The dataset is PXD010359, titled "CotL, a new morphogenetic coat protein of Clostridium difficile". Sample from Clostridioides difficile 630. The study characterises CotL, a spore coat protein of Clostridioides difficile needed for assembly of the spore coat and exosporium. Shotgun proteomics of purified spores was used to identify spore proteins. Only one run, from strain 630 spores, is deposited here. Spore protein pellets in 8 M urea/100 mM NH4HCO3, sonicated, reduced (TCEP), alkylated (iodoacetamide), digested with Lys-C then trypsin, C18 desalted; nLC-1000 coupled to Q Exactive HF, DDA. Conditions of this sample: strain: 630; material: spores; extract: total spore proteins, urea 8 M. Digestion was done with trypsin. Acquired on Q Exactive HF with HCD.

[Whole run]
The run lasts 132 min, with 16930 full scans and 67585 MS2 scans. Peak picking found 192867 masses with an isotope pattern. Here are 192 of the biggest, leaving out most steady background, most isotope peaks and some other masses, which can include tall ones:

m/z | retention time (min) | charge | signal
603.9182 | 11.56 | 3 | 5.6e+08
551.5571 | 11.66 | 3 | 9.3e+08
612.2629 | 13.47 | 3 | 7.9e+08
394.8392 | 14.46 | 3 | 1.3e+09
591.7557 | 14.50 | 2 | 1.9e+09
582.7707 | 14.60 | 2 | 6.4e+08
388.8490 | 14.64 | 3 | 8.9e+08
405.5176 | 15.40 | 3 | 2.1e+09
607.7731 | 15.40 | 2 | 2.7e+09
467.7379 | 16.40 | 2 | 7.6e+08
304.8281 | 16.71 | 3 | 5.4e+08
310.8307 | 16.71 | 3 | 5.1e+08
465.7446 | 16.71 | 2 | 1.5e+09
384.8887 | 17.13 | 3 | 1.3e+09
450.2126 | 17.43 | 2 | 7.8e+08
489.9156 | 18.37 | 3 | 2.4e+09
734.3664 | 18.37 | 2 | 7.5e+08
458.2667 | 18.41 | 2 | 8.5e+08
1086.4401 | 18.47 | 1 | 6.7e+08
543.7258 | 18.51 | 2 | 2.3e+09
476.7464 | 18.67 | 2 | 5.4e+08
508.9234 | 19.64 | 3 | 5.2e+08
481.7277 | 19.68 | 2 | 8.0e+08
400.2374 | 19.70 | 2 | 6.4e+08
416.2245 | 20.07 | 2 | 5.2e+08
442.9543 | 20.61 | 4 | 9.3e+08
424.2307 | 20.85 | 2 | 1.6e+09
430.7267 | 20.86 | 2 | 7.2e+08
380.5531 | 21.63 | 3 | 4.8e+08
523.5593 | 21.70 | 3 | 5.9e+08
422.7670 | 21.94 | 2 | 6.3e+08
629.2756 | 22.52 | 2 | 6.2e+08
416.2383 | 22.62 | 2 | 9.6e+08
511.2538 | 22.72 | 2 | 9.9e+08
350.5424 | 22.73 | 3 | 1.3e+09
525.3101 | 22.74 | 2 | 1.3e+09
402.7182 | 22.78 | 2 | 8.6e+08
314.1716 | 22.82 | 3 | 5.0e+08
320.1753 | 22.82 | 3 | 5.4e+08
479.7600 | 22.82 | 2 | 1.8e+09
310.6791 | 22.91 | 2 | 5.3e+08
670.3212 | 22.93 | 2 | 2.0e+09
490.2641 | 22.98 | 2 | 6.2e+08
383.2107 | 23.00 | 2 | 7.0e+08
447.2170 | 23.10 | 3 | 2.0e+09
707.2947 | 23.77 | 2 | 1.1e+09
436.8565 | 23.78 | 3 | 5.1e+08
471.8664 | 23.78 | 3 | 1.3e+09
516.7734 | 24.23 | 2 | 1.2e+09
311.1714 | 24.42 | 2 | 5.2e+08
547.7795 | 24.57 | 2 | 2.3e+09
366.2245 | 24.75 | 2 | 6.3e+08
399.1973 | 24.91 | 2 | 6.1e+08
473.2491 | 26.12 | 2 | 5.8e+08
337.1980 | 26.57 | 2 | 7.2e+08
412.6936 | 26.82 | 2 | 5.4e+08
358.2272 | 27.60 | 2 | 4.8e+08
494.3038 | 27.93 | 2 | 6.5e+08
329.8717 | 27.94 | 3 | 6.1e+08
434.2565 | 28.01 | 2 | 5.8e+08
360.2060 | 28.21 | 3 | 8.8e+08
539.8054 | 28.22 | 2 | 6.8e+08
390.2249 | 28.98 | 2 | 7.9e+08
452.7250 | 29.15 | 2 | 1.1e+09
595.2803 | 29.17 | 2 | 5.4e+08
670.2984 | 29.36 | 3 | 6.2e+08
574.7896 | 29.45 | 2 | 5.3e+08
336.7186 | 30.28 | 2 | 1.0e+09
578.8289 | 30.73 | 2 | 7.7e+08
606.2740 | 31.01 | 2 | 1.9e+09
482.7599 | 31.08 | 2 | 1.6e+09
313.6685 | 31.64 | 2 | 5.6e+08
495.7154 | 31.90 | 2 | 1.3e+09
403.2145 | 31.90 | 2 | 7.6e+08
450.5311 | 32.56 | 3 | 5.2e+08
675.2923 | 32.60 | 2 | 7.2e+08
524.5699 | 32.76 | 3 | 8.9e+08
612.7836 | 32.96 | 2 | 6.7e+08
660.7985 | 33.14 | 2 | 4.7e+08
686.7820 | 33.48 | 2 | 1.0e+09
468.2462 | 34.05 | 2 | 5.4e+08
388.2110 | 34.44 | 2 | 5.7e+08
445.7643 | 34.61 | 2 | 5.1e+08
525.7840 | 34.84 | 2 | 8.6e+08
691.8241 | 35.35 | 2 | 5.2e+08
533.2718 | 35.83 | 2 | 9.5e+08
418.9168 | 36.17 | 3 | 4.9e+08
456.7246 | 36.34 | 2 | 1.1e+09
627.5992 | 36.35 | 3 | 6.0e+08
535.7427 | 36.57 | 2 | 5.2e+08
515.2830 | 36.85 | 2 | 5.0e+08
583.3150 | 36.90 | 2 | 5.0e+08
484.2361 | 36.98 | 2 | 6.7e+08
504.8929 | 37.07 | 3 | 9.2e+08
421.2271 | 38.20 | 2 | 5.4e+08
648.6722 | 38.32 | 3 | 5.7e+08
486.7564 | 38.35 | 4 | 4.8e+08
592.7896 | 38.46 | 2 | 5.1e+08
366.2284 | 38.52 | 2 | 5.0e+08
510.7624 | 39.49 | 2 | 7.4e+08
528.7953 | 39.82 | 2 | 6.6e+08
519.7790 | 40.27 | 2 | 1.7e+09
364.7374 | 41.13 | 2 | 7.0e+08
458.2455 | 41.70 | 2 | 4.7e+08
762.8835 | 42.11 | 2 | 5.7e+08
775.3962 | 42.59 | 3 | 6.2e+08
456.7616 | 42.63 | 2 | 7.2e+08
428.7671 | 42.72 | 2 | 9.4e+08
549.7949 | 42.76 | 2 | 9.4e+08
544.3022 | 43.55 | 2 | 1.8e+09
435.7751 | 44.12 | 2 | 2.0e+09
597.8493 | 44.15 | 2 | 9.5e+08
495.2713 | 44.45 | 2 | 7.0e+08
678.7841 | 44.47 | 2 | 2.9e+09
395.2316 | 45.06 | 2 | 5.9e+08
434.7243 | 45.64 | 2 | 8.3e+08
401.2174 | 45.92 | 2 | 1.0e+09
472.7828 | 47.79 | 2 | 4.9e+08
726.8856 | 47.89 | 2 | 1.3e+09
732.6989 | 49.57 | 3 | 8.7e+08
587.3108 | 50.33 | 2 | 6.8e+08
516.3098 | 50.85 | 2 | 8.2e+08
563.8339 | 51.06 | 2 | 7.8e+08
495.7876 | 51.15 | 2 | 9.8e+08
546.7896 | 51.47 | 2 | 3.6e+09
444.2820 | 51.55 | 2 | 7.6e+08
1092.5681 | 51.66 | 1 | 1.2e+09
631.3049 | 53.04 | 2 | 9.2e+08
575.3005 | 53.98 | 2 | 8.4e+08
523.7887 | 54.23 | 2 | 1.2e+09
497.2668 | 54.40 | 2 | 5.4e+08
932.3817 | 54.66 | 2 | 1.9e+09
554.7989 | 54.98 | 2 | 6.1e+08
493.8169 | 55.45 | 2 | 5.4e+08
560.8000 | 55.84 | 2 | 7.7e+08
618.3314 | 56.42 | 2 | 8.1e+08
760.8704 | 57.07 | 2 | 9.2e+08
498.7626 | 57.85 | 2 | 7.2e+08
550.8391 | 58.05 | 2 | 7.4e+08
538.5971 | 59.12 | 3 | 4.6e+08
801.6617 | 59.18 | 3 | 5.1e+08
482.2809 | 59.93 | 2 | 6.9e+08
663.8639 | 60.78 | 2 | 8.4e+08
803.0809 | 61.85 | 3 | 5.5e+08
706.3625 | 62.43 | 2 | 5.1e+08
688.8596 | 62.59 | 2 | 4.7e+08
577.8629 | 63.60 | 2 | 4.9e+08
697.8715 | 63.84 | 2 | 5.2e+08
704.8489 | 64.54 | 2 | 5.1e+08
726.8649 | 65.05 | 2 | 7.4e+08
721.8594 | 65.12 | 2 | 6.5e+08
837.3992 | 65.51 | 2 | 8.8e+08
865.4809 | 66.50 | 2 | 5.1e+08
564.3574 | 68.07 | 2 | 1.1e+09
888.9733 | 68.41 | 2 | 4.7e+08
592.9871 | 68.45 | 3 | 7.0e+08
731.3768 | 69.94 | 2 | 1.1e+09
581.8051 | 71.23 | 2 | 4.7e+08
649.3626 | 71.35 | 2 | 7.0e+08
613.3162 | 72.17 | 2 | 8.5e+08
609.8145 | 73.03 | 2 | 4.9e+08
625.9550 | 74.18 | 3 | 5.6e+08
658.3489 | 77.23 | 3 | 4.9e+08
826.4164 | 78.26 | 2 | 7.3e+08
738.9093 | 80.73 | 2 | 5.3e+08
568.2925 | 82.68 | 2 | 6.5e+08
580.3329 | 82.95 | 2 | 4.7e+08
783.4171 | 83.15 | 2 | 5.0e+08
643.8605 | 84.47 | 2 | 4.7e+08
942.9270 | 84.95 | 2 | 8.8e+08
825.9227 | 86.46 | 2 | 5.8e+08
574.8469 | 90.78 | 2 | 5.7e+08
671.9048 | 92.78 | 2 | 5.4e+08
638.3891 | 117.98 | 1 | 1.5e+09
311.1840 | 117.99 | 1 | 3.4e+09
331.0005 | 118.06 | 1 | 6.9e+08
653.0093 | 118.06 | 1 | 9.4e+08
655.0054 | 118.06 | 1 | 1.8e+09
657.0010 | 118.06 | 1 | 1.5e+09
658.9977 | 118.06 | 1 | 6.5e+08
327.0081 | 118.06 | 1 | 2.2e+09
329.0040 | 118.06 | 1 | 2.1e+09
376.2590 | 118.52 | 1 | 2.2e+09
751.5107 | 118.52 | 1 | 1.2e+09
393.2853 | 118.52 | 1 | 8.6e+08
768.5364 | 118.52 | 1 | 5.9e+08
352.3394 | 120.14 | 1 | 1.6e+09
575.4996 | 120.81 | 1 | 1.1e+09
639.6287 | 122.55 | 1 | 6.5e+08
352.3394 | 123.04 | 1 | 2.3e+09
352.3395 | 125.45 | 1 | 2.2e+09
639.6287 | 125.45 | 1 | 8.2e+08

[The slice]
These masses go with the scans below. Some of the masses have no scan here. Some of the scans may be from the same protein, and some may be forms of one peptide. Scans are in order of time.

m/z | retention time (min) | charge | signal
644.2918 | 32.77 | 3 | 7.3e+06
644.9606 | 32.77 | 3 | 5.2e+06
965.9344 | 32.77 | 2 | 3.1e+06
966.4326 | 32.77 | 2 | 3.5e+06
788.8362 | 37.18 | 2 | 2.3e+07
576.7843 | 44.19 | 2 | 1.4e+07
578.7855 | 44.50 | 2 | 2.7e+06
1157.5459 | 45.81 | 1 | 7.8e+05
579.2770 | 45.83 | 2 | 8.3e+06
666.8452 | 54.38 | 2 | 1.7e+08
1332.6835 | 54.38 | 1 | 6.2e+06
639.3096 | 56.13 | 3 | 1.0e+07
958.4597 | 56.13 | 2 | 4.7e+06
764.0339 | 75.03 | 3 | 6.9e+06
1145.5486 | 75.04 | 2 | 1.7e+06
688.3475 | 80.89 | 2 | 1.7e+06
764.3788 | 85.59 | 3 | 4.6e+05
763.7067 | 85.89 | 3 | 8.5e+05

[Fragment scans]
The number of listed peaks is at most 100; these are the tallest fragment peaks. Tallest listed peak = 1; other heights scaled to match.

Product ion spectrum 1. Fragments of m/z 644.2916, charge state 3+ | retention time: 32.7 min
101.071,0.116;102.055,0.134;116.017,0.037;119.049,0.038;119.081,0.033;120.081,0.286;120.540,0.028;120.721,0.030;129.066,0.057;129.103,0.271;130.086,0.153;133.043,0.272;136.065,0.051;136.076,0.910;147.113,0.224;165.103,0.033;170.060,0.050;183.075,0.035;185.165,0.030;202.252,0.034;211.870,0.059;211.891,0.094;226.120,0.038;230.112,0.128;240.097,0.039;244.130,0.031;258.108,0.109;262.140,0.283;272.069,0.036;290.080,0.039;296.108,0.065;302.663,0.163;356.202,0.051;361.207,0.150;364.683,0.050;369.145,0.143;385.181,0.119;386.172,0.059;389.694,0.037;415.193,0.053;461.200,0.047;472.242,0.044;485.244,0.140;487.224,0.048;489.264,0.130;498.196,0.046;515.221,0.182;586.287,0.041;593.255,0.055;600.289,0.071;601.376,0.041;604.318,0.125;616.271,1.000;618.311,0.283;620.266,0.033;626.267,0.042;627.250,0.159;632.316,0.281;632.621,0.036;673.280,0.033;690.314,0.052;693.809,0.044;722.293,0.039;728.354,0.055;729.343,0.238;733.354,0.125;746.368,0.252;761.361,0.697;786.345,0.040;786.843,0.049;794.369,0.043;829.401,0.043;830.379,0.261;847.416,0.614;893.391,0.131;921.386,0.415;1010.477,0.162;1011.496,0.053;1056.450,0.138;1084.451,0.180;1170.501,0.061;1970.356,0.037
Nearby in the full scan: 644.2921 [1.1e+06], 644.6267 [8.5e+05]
Proposed sequence: AQREFEC(+57.02)YTQEQVDK, probability 99%
Fragment assignments: 101.071 imm Q, 102.055 imm E, 120.081 imm F, 129.103 y1-H2O, 130.086 y1-NH3, 133.043 imm C(cam), 136.076 imm Y, 147.113 y1, 183.075 b2-NH3, 230.112 internal-TQ, 240.097 internal-QE-H2O, 244.130 y2-H2O, 258.108 internal-QE, 262.140 y2, 272.069 internal-EC(+57.02)-H2O, 290.080 internal-EC(+57.02), 356.202 b3, 361.207 y3, 364.683 y6-H2O++, 461.200 b7++, 472.242 y4-NH3, 485.244 b4, 489.264 y4, 593.255 b9++, 600.289 y5-H2O, 604.318 a5, 618.311 y5, 632.316 b5, 728.354 y6-H2O, 729.343 y6-NH3, 746.368 y6, 761.361 b6, 829.401 y7-H2O, 830.379 y7-NH3, 847.416 y7, 893.391 a7, 921.386 b7, 1010.477 y8, 1056.450 a8, 1084.451 b8, 1170.501 y9

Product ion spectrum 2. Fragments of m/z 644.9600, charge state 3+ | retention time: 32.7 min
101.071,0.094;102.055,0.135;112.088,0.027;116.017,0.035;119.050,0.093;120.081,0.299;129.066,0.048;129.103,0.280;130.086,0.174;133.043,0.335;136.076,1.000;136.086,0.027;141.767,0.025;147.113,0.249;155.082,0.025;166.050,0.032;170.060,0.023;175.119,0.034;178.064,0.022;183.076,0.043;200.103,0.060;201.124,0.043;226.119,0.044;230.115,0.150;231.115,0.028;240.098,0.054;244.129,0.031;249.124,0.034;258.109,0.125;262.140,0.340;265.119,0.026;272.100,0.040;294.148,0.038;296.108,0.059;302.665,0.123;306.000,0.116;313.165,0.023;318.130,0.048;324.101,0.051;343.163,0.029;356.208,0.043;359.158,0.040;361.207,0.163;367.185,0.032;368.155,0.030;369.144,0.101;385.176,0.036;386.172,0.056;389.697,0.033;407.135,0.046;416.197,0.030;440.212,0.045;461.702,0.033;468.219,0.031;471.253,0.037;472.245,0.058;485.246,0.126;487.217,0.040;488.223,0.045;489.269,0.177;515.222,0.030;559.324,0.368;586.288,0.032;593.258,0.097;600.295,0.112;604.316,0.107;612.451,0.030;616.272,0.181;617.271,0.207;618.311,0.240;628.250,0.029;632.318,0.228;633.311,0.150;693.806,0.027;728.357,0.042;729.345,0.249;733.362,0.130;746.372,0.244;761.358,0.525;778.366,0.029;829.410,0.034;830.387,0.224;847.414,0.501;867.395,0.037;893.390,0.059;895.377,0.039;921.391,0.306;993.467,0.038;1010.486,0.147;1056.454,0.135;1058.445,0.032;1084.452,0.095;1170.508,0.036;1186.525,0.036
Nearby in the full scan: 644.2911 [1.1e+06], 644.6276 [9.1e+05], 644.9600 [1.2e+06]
Proposed sequence: AQREFEC(+57.02)YTQEQVDK at M+2, probability 99%
Fragment assignments: 101.071 imm Q, 102.055 imm E, 112.088 imm R-NH3, 120.081 imm F, 129.103 y1-H2O, 130.086 y1-NH3, 133.043 imm C(cam), 136.076 imm Y, 147.113 y1, 183.076 b2-NH3, 200.103 b2, 230.115 internal-TQ, 240.098 internal-QE-H2O, 244.129 y2-H2O, 258.109 internal-QE, 262.140 y2, 265.119 internal-YT, 296.108 internal-C(+57.02)Y-CO, 324.101 internal-C(+57.02)Y, 343.163 internal-QVD, 356.208 b3, 359.158 internal-TQE, 361.207 y3, 468.219 b4-NH3, 471.253 y4-H2O, 472.245 y4-NH3, 485.246 b4, 487.217 internal-TQEQ, 489.269 y4, 593.258 b9++, 600.295 y5-H2O, 604.316 a5, 618.311 y5, 632.318 b5, 728.357 y6-H2O, 729.345 y6-NH3, 733.362 a6, 746.372 y6, 761.358 b6, 829.410 y7-H2O, 830.387 y7-NH3, 847.414 y7, 893.390 a7, 921.391 b7, 993.467 y8-NH3, 1010.486 y8, 1056.454 a8, 1084.452 b8, 1170.508 y9

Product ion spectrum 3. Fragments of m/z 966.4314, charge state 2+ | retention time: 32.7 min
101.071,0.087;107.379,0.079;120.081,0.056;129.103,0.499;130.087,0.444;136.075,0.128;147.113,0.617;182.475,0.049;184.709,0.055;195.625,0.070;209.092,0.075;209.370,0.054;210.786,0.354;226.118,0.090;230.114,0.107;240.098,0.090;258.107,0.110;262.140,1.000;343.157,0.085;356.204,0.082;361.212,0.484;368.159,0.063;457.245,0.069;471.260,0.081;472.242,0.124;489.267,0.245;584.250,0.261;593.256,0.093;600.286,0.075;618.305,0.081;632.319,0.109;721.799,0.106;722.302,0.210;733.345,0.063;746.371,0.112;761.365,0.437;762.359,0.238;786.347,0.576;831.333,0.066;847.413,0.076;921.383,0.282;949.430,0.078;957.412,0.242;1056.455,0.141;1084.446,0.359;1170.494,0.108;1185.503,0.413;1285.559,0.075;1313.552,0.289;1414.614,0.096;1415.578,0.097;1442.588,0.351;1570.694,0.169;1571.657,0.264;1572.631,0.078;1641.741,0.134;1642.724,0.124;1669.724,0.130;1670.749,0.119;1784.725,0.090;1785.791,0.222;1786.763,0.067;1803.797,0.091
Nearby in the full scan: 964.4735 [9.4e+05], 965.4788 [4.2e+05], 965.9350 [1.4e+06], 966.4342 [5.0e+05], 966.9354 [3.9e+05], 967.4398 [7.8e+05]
Proposed sequence: AQREFEC(+57.02)YTQEQVDK at M+1, probability 99%
Fragment assignments: 101.071 imm Q, 120.081 imm F, 129.103 y1-H2O, 130.087 y1-NH3, 136.075 imm Y, 147.113 y1, 230.114 internal-TQ, 240.098 internal-QE-H2O, 258.107 internal-QE, 262.140 y2, 356.204 b3, 361.212 y3, 471.260 y4-H2O, 472.242 y4-NH3, 489.267 y4, 584.250 b9-H2O++, 593.256 b9++, 618.305 y5, 632.319 b5, 721.799 b11++, 722.302 b11++ isotope, 746.371 y6, 761.365 b6, 847.413 y7, 921.383 b7, 957.412 precursor-NH3++, 1056.455 a8, 1084.446 b8, 1170.494 y9, 1185.503 b9, 1285.559 a10, 1313.552 b10, 1442.588 b11, 1641.741 a13, 1669.724 b13, 1784.725 b14

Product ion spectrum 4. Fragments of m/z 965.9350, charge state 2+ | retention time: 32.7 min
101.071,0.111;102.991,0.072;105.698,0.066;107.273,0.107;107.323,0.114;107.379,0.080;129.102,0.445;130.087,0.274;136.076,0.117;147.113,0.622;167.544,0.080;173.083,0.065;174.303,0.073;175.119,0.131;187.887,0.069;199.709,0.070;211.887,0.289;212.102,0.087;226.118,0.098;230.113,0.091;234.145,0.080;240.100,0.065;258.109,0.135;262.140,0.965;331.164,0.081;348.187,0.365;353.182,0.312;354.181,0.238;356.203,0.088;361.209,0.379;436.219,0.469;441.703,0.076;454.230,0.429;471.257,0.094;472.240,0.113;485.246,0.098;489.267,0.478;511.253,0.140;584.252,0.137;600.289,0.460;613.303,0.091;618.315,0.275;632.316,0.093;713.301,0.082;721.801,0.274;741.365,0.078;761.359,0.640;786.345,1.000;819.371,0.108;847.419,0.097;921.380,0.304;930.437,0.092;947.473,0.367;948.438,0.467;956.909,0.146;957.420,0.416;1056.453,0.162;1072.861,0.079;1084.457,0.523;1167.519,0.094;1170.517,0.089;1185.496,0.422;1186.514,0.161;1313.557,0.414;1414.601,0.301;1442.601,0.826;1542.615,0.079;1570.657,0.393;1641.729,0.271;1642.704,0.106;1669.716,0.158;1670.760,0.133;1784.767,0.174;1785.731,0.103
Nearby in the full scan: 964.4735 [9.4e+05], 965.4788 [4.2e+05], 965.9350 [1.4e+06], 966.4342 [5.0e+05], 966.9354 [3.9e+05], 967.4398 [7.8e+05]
The same neutral mass as scan 1, at another charge and at about the same time. Recurring here: scan 1's b8, y1, y2, y3, y4, y5, y7 and y9.
Proposed sequence: AQREFEC(+57.02)YTQEQVDK, probability 99%
Fragment assignments: 101.071 imm Q, 129.102 y1-H2O, 130.087 y1-NH3, 136.076 imm Y, 147.113 y1, 212.102 internal-TQ-H2O, 230.113 internal-TQ, 240.100 internal-QE-H2O, 258.109 internal-QE, 262.140 y2, 356.203 b3, 361.209 y3, 471.257 y4-H2O, 472.240 y4-NH3, 485.246 b4, 489.267 y4, 584.252 b9-H2O++, 600.289 y5-H2O, 618.315 y5, 632.316 b5, 713.301 b11-NH3++, 721.801 b11++, 761.359 b6, 847.419 y7, 921.380 b7, 957.420 precursor-NH3++, 1056.453 a8, 1084.457 b8, 1170.517 y9, 1185.496 b9, 1313.557 b10, 1414.601 a11, 1442.601 b11, 1570.657 b12, 1641.729 a13, 1669.716 b13, 1784.767 b14

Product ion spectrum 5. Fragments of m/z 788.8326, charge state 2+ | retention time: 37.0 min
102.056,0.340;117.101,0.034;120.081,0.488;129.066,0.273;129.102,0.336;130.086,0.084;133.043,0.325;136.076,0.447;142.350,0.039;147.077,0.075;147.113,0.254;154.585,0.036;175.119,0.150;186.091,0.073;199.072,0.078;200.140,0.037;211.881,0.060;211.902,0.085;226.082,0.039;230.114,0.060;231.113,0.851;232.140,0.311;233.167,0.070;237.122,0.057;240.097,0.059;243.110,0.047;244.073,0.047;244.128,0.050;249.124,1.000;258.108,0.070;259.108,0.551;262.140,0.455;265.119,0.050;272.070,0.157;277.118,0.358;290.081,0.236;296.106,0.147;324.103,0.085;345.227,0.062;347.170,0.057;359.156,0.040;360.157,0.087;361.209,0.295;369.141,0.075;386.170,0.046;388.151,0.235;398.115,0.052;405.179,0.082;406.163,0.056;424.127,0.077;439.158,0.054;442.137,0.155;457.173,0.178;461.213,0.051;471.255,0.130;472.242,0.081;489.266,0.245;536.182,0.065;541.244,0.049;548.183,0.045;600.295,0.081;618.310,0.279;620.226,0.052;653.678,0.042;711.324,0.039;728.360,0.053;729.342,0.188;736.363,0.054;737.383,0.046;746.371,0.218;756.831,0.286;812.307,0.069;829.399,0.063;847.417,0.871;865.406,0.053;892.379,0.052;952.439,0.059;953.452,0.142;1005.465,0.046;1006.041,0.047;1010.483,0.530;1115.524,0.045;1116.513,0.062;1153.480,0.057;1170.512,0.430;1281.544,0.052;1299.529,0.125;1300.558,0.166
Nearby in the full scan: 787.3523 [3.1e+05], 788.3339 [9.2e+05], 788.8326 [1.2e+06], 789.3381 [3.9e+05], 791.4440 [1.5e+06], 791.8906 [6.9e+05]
Proposed sequence: EFEC(+57.02)YTQEQVDK at M+1, probability 99%
Fragment assignments: 102.056 a1, 120.081 imm F, 129.102 y1-H2O, 130.086 y1-NH3, 133.043 imm C(cam), 136.076 imm Y, 147.113 y1, 230.114 internal-TQ, 237.122 internal-YT-CO, 240.097 internal-QE-H2O, 244.128 y2-H2O, 249.124 a2, 258.108 internal-QE, 259.108 b2-H2O, 262.140 y2, 265.119 internal-YT, 272.070 internal-EC(+57.02)-H2O, 277.118 b2, 290.081 internal-EC(+57.02), 296.106 internal-C(+57.02)Y-CO, 324.103 internal-C(+57.02)Y, 359.156 internal-TQE, 361.209 y3, 386.170 internal-QEQ, 388.151 b3-H2O, 406.163 b3, 471.255 y4-H2O, 472.242 y4-NH3, 489.266 y4, 548.183 b4-H2O, 600.295 y5-H2O, 618.310 y5, 728.360 y6-H2O, 729.342 y6-NH3, 746.371 y6, 829.399 y7-H2O, 847.417 y7, 1010.483 y8, 1153.480 y9-NH3, 1170.512 y9, 1281.544 y10-H2O

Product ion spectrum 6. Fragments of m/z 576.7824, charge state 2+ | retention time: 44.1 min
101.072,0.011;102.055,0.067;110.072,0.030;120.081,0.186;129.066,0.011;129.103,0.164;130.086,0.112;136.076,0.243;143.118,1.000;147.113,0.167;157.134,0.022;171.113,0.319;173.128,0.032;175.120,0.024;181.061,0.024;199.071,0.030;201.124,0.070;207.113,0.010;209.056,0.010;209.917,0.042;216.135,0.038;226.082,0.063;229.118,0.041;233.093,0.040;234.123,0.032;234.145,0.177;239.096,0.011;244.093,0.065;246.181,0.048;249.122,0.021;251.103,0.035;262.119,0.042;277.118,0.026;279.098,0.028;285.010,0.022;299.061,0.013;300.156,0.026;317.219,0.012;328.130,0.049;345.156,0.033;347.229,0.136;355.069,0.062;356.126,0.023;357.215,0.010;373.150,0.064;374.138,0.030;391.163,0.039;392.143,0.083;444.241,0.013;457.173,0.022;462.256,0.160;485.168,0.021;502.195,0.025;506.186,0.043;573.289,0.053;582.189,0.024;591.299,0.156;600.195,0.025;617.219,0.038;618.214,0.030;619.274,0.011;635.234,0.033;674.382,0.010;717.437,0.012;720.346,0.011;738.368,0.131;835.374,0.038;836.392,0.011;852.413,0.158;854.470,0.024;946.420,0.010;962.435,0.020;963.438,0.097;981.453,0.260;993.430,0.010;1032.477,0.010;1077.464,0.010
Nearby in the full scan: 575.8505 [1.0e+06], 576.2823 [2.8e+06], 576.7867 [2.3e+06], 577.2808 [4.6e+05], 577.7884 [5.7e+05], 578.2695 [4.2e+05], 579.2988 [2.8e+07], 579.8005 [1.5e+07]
Proposed sequence: AVENFEDLSK at M+1, probability 99%
Fragment assignments: 102.055 imm E, 120.081 imm F, 129.103 y1-H2O, 130.086 y1-NH3, 143.118 a2, 147.113 y1, 171.113 b2, 173.128 internal-LS-CO, 201.124 internal-LS, 216.135 y2-H2O, 226.082 internal-EN-H2O, 229.118 internal-VE, 234.123 internal-NF-CO, 234.145 y2, 244.093 internal-EN, 249.122 internal-FE-CO, 262.119 internal-NF, 277.118 internal-FE, 300.156 b3, 347.229 y3, 373.150 internal-ENF-H2O, 374.138 internal-FED-H2O, 391.163 internal-ENF, 392.143 internal-FED, 444.241 y4-H2O, 462.256 y4, 506.186 internal-NFED, 573.289 y5-H2O, 591.299 y5, 738.368 y6, 852.413 y7, 963.438 y8-H2O, 981.453 y8

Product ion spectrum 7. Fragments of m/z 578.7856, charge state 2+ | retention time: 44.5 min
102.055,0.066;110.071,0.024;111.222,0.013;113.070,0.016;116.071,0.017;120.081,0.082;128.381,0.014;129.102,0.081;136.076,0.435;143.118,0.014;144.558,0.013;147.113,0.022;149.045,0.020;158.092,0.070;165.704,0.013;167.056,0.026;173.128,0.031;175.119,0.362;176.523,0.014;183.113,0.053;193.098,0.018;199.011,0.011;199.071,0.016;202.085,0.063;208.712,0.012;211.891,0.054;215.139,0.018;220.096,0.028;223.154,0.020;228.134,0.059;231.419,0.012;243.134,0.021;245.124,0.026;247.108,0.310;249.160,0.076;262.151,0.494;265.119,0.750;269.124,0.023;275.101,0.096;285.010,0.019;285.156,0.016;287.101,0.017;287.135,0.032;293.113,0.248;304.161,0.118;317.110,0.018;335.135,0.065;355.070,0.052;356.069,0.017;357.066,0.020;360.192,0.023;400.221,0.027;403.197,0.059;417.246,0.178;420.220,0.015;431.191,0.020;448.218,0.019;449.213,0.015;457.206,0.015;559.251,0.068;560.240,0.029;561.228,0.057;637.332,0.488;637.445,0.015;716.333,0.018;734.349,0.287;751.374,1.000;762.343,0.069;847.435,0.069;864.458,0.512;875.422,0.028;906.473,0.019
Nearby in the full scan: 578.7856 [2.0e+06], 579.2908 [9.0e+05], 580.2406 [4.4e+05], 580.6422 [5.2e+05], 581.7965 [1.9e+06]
Proposed sequence: EYINGYIER, probability 98%
Fragment assignments: 102.055 a1, 136.076 imm Y, 158.092 y1-NH3, 175.119 y1, 215.139 internal-IE-CO, 228.134 internal-IN, 243.134 internal-IE, 265.119 a2, 275.101 b2-H2O, 285.156 internal-ING, 287.135 y2-NH3, 293.113 b2, 304.161 y2, 335.135 internal-NGY, 400.221 y3-NH3, 417.246 y3, 448.218 internal-YING, 559.251 b5-H2O, 560.240 b5-NH3, 637.332 y5, 734.349 y6-NH3, 751.374 y6, 847.435 y7-NH3, 864.458 y7

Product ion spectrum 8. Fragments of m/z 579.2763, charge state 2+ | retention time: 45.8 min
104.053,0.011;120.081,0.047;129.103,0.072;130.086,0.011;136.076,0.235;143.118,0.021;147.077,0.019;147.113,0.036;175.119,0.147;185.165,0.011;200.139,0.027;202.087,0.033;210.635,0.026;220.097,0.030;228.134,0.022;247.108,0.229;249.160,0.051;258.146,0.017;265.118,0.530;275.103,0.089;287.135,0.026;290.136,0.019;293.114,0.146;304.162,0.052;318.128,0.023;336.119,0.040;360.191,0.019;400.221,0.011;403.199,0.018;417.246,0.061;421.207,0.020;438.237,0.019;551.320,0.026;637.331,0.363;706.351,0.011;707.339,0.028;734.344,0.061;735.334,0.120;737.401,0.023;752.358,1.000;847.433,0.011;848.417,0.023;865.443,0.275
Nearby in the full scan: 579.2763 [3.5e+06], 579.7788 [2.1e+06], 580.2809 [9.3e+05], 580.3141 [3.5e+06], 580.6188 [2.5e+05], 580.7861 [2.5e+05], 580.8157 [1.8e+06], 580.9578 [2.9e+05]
Compared with scan 7, the neutral mass is about 0.98 Da heavier. The peaks in common include scan 7's b2, y1, y2, y3 and y5. Shifted by that mass: that scan's y6 to 752.358, y7 to 865.443.
Proposed sequence: EYIN(+0.98)GYIER, probability 99%
Fragment assignments: 136.076 imm Y, 175.119 y1, 265.118 a2, 275.103 b2-H2O, 287.135 y2-NH3, 293.114 b2, 304.162 y2, 336.119 internal-N(+0.98)GY, 400.221 y3-NH3, 417.246 y3, 637.331 y5, 734.344 y6-H2O, 735.334 y6-NH3, 752.358 y6, 847.433 y7-H2O, 848.417 y7-NH3, 865.443 y7

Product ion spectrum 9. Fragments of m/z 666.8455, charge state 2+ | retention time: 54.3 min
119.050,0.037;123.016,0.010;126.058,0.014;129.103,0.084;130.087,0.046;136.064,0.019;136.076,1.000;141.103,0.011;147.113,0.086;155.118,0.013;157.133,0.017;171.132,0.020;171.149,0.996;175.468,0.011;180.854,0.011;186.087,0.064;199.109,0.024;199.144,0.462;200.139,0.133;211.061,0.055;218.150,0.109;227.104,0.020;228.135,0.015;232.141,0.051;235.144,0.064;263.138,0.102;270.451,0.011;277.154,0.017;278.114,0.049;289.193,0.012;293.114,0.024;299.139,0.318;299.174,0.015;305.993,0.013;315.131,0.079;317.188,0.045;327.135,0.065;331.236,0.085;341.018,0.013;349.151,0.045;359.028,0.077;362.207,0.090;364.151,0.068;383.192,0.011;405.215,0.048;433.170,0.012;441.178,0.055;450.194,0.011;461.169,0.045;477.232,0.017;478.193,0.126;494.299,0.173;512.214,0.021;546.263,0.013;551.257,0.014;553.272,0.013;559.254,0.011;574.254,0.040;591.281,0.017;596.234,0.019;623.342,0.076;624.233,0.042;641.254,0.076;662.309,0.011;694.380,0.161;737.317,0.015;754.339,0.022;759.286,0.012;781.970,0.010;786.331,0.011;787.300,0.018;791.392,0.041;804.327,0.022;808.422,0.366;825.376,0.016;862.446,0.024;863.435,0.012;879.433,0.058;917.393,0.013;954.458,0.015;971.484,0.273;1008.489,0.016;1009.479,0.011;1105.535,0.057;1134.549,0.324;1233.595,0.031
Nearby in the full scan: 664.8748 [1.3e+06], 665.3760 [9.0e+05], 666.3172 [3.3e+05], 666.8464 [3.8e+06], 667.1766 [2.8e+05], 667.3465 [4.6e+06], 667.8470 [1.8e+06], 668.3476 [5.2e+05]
Proposed sequence: VVYYNAEYLAK, probability 99%
Fragment assignments: 129.103 y1-H2O, 130.087 y1-NH3, 136.076 imm Y, 147.113 y1, 171.149 a2, 186.087 internal-NA, 199.144 b2, 200.139 y2-H2O, 218.150 y2, 235.144 internal-VY-CO, 263.138 internal-VY, 277.154 internal-YL, 278.114 internal-YN, 293.114 internal-EY, 299.139 internal-YY-CO, 315.131 internal-NAE, 327.135 internal-YY, 331.236 y3, 349.151 internal-YNA, 362.207 b3, 364.151 internal-AEY, 441.178 internal-YYN, 477.232 internal-AEYL, 478.193 internal-YNAE, 494.299 y4, 512.214 internal-YYNA, 623.342 y5, 694.380 y6, 791.392 y7-NH3, 808.422 y7, 954.458 y8-NH3, 971.484 y8, 1134.549 y9

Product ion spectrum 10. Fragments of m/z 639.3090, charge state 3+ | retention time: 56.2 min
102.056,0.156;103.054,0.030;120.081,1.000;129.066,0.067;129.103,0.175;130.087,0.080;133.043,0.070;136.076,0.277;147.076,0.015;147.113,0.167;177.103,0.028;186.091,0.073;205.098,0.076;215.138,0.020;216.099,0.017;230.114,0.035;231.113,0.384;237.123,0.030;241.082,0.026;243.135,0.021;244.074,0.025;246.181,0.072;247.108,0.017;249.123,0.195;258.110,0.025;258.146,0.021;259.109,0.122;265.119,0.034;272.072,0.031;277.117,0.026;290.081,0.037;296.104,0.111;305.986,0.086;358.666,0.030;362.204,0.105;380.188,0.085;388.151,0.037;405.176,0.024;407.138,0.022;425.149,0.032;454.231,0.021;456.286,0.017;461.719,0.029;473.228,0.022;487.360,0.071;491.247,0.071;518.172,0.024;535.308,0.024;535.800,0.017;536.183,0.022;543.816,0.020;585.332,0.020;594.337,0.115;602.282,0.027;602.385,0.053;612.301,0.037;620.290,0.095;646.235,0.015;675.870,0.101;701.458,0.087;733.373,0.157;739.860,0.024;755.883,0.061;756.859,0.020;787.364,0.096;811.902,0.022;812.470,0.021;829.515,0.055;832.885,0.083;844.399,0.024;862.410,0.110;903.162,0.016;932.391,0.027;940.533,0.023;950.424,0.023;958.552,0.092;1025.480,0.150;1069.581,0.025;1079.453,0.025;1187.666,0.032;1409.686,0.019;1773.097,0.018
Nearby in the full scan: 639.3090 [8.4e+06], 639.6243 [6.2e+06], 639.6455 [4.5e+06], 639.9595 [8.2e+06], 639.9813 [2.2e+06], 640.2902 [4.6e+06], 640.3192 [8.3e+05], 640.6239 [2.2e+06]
Proposed sequence: EFEC(+57.02)YTQEQVDKIVK, probability 99%
Fragment assignments: 102.056 a1, 120.081 imm F, 129.103 y1-H2O, 130.087 y1-NH3, 133.043 imm C(cam), 136.076 imm Y, 147.113 y1, 230.114 internal-TQ, 237.123 internal-YT-CO, 246.181 y2, 247.108 internal-YT-H2O, 249.123 a2, 258.110 internal-QE, 259.109 b2-H2O, 265.119 internal-YT, 272.072 internal-EC(+57.02)-H2O, 277.117 b2, 290.081 internal-EC(+57.02), 388.151 b3-H2O, 407.138 internal-C(+57.02)YT-H2O, 425.149 internal-C(+57.02)YT, 487.360 y4, 543.816 y9++, 585.332 y10-H2O++, 594.337 y10++, 602.385 y5, 675.870 y11++, 701.458 y6, 755.883 y12++, 811.902 y13-NH3++, 829.515 y7, 958.552 y8, 1069.581 y9-NH3, 1187.666 y10

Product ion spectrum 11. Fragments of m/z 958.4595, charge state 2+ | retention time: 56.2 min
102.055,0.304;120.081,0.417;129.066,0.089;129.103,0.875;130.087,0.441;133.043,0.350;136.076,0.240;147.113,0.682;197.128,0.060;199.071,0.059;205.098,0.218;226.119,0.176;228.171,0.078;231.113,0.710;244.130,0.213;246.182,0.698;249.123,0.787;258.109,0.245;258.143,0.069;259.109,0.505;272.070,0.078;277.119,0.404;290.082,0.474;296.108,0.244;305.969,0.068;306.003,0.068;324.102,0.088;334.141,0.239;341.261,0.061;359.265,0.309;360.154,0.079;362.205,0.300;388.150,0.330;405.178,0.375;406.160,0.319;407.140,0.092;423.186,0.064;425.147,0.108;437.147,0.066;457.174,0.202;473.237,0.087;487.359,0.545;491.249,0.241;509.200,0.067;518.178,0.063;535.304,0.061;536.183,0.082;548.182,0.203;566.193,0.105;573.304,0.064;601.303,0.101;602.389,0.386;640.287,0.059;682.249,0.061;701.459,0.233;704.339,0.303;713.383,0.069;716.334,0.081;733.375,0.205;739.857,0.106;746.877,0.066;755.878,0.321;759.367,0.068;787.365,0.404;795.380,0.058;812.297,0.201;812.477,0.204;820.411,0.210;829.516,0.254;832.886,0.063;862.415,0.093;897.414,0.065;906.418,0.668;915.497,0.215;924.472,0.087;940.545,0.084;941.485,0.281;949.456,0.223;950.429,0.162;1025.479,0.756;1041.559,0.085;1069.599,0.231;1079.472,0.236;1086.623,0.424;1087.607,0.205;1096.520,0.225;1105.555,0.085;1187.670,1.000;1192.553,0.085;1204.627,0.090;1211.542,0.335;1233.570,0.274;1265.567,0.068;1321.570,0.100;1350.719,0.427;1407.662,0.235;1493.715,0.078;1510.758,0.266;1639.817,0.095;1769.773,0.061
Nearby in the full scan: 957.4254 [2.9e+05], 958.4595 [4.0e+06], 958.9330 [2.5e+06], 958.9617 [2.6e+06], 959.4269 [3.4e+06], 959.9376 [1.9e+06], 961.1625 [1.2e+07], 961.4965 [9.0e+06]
Same neutral mass as scan 10, in a different charge state and at about the same time. Recurring here: that scan's y1, y2, y4, y5, y6, y7, y10 and y12++.
Proposed sequence: EFEC(+57.02)YTQEQVDKIVK, probability 99%
Fragment assignments: 102.055 a1, 120.081 imm F, 129.103 y1-H2O, 130.087 y1-NH3, 133.043 imm C(cam), 136.076 imm Y, 147.113 y1, 228.171 y2-H2O, 244.130 internal-DK, 246.182 y2, 249.123 a2, 258.109 internal-QE, 259.109 b2-H2O, 272.070 internal-EC(+57.02)-H2O, 277.119 b2, 290.082 internal-EC(+57.02), 296.108 internal-C(+57.02)Y-CO, 324.102 internal-C(+57.02)Y, 359.265 y3, 388.150 b3-H2O, 406.160 b3, 407.140 internal-C(+57.02)YT-H2O, 425.147 internal-C(+57.02)YT, 437.147 internal-FEC(+57.02), 487.359 y4, 535.304 y9-NH3++, 548.182 b4-H2O, 566.193 b4, 602.389 y5, 701.459 y6, 746.877 y12-H2O++, 755.878 y12++, 812.297 b6-H2O, 812.477 y7-NH3, 820.411 y13++, 829.516 y7, 940.545 y8-H2O, 949.456 precursor-H2O++, 1069.599 y9-NH3, 1086.623 y9, 1187.670 y10, 1350.719 y11, 1493.715 y12-NH3, 1510.758 y12, 1639.817 y13, 1769.773 b14

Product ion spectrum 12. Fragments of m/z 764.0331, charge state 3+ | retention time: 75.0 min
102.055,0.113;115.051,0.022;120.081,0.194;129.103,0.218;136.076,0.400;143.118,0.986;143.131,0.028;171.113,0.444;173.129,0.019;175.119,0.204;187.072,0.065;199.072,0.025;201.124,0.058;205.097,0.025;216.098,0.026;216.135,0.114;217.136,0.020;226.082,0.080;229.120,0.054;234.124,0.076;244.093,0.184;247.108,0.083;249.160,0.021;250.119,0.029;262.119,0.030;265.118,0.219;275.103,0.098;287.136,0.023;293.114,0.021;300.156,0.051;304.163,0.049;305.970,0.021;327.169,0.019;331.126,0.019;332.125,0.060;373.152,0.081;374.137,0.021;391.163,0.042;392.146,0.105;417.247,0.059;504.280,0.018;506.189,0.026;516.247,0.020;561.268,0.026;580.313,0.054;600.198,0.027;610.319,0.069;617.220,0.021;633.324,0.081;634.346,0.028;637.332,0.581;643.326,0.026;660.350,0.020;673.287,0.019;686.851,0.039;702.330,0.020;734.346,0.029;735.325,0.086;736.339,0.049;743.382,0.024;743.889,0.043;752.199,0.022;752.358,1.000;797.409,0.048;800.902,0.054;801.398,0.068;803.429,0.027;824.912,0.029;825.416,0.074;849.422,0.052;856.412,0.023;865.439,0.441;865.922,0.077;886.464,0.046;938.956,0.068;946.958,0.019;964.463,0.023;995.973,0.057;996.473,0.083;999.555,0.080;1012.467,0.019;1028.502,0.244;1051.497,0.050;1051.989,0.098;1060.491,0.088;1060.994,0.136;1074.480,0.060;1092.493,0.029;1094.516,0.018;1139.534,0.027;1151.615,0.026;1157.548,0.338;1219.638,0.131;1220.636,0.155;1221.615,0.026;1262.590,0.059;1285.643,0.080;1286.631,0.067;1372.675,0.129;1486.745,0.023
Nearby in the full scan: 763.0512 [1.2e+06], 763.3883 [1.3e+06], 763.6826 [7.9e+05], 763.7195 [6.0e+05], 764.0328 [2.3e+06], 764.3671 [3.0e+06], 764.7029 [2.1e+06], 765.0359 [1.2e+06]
Relative to scan 8, this peptide measures about 1132.54 Da heavier. The peaks in common include scan 8's y1, y2, y3, y5, y6 and y7.
Proposed sequence: AVENFEDLSKEYIN(+0.98)GYIER, probability 99%
Fragment assignments: 102.055 imm E, 120.081 imm F, 136.076 imm Y, 143.118 a2, 171.113 b2, 173.129 internal-LS-CO, 175.119 y1, 201.124 internal-LS, 216.098 internal-EN-CO, 216.135 internal-SK, 217.136 internal-SK isotope, 226.082 internal-EN-H2O, 229.120 internal-VE, 234.124 internal-NF-CO, 244.093 internal-EN, 262.119 internal-NF, 265.118 internal-EY-CO, 275.103 internal-EY-H2O, 287.136 y2-NH3, 293.114 internal-EY, 300.156 b3, 304.163 y2, 373.152 internal-ENF-H2O, 374.137 internal-FED-H2O, 391.163 internal-ENF, 392.146 internal-FED, 417.247 y3, 506.189 internal-NFED, 561.268 b5, 580.313 y4, 637.332 y5, 643.326 y10++, 673.287 b6-NH3, 686.851 y11++, 734.346 y6-H2O, 735.325 y6-NH3, 743.382 y12++, 743.889 y12++ isotope, 752.358 y6, 800.902 y13++, 801.398 y13++ isotope, 856.412 y14-H2O++, 865.439 y7, 938.956 y15++, 995.973 y16++, 996.473 y16++ isotope, 1028.502 y8, 1051.497 y17-H2O++, 1051.989 y17-NH3++, 1060.491 y17++, 1060.994 y17++ isotope, 1139.534 y9-H2O, 1157.548 y9, 1262.590 b11, 1285.643 y10, 1372.675 y11

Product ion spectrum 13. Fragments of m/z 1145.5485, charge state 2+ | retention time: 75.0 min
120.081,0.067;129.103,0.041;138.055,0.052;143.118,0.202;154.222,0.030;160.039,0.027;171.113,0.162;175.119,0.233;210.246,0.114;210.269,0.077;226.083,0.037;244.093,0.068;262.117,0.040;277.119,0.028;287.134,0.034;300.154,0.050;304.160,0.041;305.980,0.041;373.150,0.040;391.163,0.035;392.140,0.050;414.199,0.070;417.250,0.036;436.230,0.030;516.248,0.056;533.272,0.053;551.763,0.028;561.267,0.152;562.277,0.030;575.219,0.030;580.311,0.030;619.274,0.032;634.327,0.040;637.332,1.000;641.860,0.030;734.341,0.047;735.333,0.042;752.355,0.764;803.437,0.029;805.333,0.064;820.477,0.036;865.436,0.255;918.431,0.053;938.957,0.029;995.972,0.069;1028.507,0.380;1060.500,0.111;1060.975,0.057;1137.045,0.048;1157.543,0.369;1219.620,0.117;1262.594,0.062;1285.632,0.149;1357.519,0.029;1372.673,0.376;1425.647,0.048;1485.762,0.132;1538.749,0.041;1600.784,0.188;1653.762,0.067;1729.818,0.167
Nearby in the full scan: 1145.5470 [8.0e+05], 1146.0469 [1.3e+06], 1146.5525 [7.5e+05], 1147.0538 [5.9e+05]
The same neutral mass as scan 12, at another charge and at about the same time. Shared peaks include that scan's y7, y8, y9, y10, y11, y15++, y16++ and y17++.
Proposed sequence: AVENFEDLSKEYIN(+0.98)GYIER, probability 99%
Fragment assignments: 120.081 imm F, 143.118 a2, 171.113 b2, 175.119 y1, 226.083 internal-EN-H2O, 244.093 internal-EN, 262.117 internal-NF, 277.119 internal-FE, 287.134 y2-NH3, 300.154 b3, 304.160 y2, 373.150 internal-ENF-H2O, 391.163 internal-ENF, 414.199 b4, 417.250 y3, 533.272 a5, 561.267 b5, 580.311 y4, 634.327 y10-H2O++, 637.332 y5, 734.341 y6-H2O, 735.333 y6-NH3, 752.355 y6, 805.333 b7, 865.436 y7, 918.431 b8, 938.957 y15++, 995.972 y16++, 1028.507 y8, 1060.500 y17++, 1137.045 precursor-NH3++, 1157.543 y9, 1262.594 b11, 1285.632 y10, 1372.673 y11, 1425.647 b12, 1485.762 y12, 1538.749 b13, 1600.784 y13, 1653.762 b14, 1729.818 y14

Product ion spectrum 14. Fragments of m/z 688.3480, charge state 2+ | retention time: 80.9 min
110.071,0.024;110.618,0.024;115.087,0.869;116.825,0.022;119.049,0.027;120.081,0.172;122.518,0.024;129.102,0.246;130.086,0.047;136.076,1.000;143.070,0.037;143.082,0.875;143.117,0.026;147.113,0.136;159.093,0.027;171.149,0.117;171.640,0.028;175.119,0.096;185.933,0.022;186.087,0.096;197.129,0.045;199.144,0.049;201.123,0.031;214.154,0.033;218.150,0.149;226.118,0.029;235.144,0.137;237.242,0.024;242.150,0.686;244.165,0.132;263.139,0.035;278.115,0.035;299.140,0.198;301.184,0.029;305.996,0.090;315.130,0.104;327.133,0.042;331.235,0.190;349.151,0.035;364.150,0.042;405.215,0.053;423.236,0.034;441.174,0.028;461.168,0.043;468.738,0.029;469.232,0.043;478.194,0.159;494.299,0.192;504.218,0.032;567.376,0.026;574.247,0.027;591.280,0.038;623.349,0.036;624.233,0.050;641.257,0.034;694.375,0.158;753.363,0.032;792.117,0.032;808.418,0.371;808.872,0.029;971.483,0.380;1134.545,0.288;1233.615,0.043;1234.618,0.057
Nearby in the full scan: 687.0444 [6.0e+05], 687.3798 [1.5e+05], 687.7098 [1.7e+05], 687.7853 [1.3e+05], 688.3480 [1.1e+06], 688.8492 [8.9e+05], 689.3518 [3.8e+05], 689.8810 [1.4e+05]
Compared with scan 9, the neutral mass is about 43.00 Da heavier. Recurring here: that scan's y2, y3, y4, y5, y6, y7, y8 and y9. Moved by the same mass: scan 9's b2 to 242.150, b3 to 405.215.
Proposed sequence: (+43.01)-VVYYNAEYLAK, probability 90%
Fragment assignments: 115.087 a1, 129.102 y1-H2O, 130.086 y1-NH3, 136.076 imm Y, 143.082 b1, 147.113 y1, 186.087 internal-NA, 201.123 y2-NH3, 214.154 a2, 218.150 y2, 235.144 internal-VY-CO, 242.150 b2, 263.139 internal-VY, 278.115 internal-YN, 299.140 internal-YY-CO, 315.130 internal-NAE, 327.133 internal-YY, 331.235 y3, 349.151 internal-YNA, 364.150 internal-AEY, 405.215 b3, 441.174 internal-YYN, 478.194 internal-YNAE, 494.299 y4, 623.349 y5, 694.375 y6, 753.363 b6, 808.418 y7, 971.483 y8, 1134.545 y9, 1233.615 y10, 1234.618 y10 isotope

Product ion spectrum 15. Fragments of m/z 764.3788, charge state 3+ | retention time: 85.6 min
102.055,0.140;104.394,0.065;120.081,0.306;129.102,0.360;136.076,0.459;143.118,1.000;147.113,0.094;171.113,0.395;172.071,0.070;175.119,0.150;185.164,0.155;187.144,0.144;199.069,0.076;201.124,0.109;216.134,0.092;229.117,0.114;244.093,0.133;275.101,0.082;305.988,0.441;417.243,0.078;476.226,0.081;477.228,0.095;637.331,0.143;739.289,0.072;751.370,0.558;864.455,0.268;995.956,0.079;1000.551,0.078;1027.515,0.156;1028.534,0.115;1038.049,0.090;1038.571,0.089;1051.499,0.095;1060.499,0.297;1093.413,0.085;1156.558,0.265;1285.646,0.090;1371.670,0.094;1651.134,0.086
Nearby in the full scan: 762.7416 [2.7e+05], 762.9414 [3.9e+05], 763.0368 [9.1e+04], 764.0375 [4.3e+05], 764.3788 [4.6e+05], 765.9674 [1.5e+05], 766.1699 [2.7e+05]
Proposed sequence: AVENFEDLSKEYINGYIER at M+2, probability 75%; else AVEN(+0.98)FEDLSKEYINGYIER at M+1, probability 20%
Fragment assignments for the first candidate: 102.055 imm E, 120.081 imm F, 136.076 imm Y, 143.118 a2, 171.113 b2, 172.071 internal-NG, 175.119 y1, 201.124 internal-LS, 216.134 internal-SK, 229.117 internal-VE, 244.093 internal-EN, 417.243 y3, 637.331 y5, 751.370 y6, 864.455 y7, 1027.515 y8, 1051.499 y17-NH3++, 1156.558 y9, 1371.670 y11

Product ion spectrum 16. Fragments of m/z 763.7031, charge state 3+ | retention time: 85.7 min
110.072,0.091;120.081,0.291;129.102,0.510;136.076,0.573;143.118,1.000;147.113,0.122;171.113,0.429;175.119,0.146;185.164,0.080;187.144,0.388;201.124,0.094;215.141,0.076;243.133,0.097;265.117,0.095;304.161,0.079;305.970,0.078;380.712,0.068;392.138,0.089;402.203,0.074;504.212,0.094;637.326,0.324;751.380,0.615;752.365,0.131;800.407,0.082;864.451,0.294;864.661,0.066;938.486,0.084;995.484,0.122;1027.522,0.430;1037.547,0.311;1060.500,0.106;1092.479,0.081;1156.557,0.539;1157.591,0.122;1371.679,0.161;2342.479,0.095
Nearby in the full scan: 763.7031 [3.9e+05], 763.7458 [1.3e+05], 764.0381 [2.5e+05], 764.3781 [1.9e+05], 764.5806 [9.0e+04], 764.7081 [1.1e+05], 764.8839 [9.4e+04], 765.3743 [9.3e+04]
Compared with scan 12, the neutral mass is about 0.99 Da lighter. The peaks in common include scan 12's b2, y1, y2 and y5. Moved by the same mass: that scan's y6 to 751.380, y7 to 864.451, y8 to 1027.522, y9 to 1156.557, y11 to 1371.679.
Proposed sequence: AVENFEDLSKEYINGYIER, probability 99%
Fragment assignments: 120.081 imm F, 136.076 imm Y, 143.118 a2, 171.113 b2, 175.119 y1, 201.124 internal-LS, 215.141 internal-IE-CO, 243.133 internal-IE, 304.161 y2, 637.326 y5, 751.380 y6, 800.407 y13++, 864.451 y7, 995.484 y16++, 1027.522 y8, 1156.557 y9, 1371.679 y11

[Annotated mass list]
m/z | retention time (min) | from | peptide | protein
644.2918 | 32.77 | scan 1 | AQREFEC(+57.02)YTQEQVDK | sucD
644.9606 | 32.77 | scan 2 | AQREFEC(+57.02)YTQEQVDK at M+2 | sucD
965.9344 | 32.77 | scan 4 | AQREFEC(+57.02)YTQEQVDK | sucD
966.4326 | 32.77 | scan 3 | AQREFEC(+57.02)YTQEQVDK at M+1 | sucD
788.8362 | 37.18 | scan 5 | EFEC(+57.02)YTQEQVDK at M+1 | sucD
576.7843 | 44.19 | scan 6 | AVENFEDLSK at M+1 | sucD
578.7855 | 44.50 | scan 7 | EYINGYIER | sucD
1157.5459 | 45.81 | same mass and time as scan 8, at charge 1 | EYIN(+0.98)GYIER | sucD
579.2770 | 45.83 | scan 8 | EYIN(+0.98)GYIER | sucD
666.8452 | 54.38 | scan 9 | VVYYNAEYLAK | sucD
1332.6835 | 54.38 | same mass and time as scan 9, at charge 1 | VVYYNAEYLAK | sucD
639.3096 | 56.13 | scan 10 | EFEC(+57.02)YTQEQVDKIVK | sucD
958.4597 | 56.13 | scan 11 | EFEC(+57.02)YTQEQVDKIVK | sucD
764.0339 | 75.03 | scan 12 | AVENFEDLSKEYIN(+0.98)GYIER | sucD
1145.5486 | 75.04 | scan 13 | AVENFEDLSKEYIN(+0.98)GYIER | sucD
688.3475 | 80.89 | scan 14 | (+43.01)-VVYYNAEYLAK | sucD
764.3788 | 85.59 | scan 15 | AVENFEDLSKEYINGYIER at M+2 (uncertain) | sucD
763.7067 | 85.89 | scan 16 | AVENFEDLSKEYINGYIER | sucD

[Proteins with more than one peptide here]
- Scans 1, 2, 3, 4, 5, 6, 7, 8, 9, 10, 11, 12, 13, 14, 15 and 16: 7 peptides of Succinate-semialdehyde dehydrogenase (NAD(P)+) (sucD, Q185L7). These scans cover residues 4-22, 26-43 and 48-58 of its 463 residues.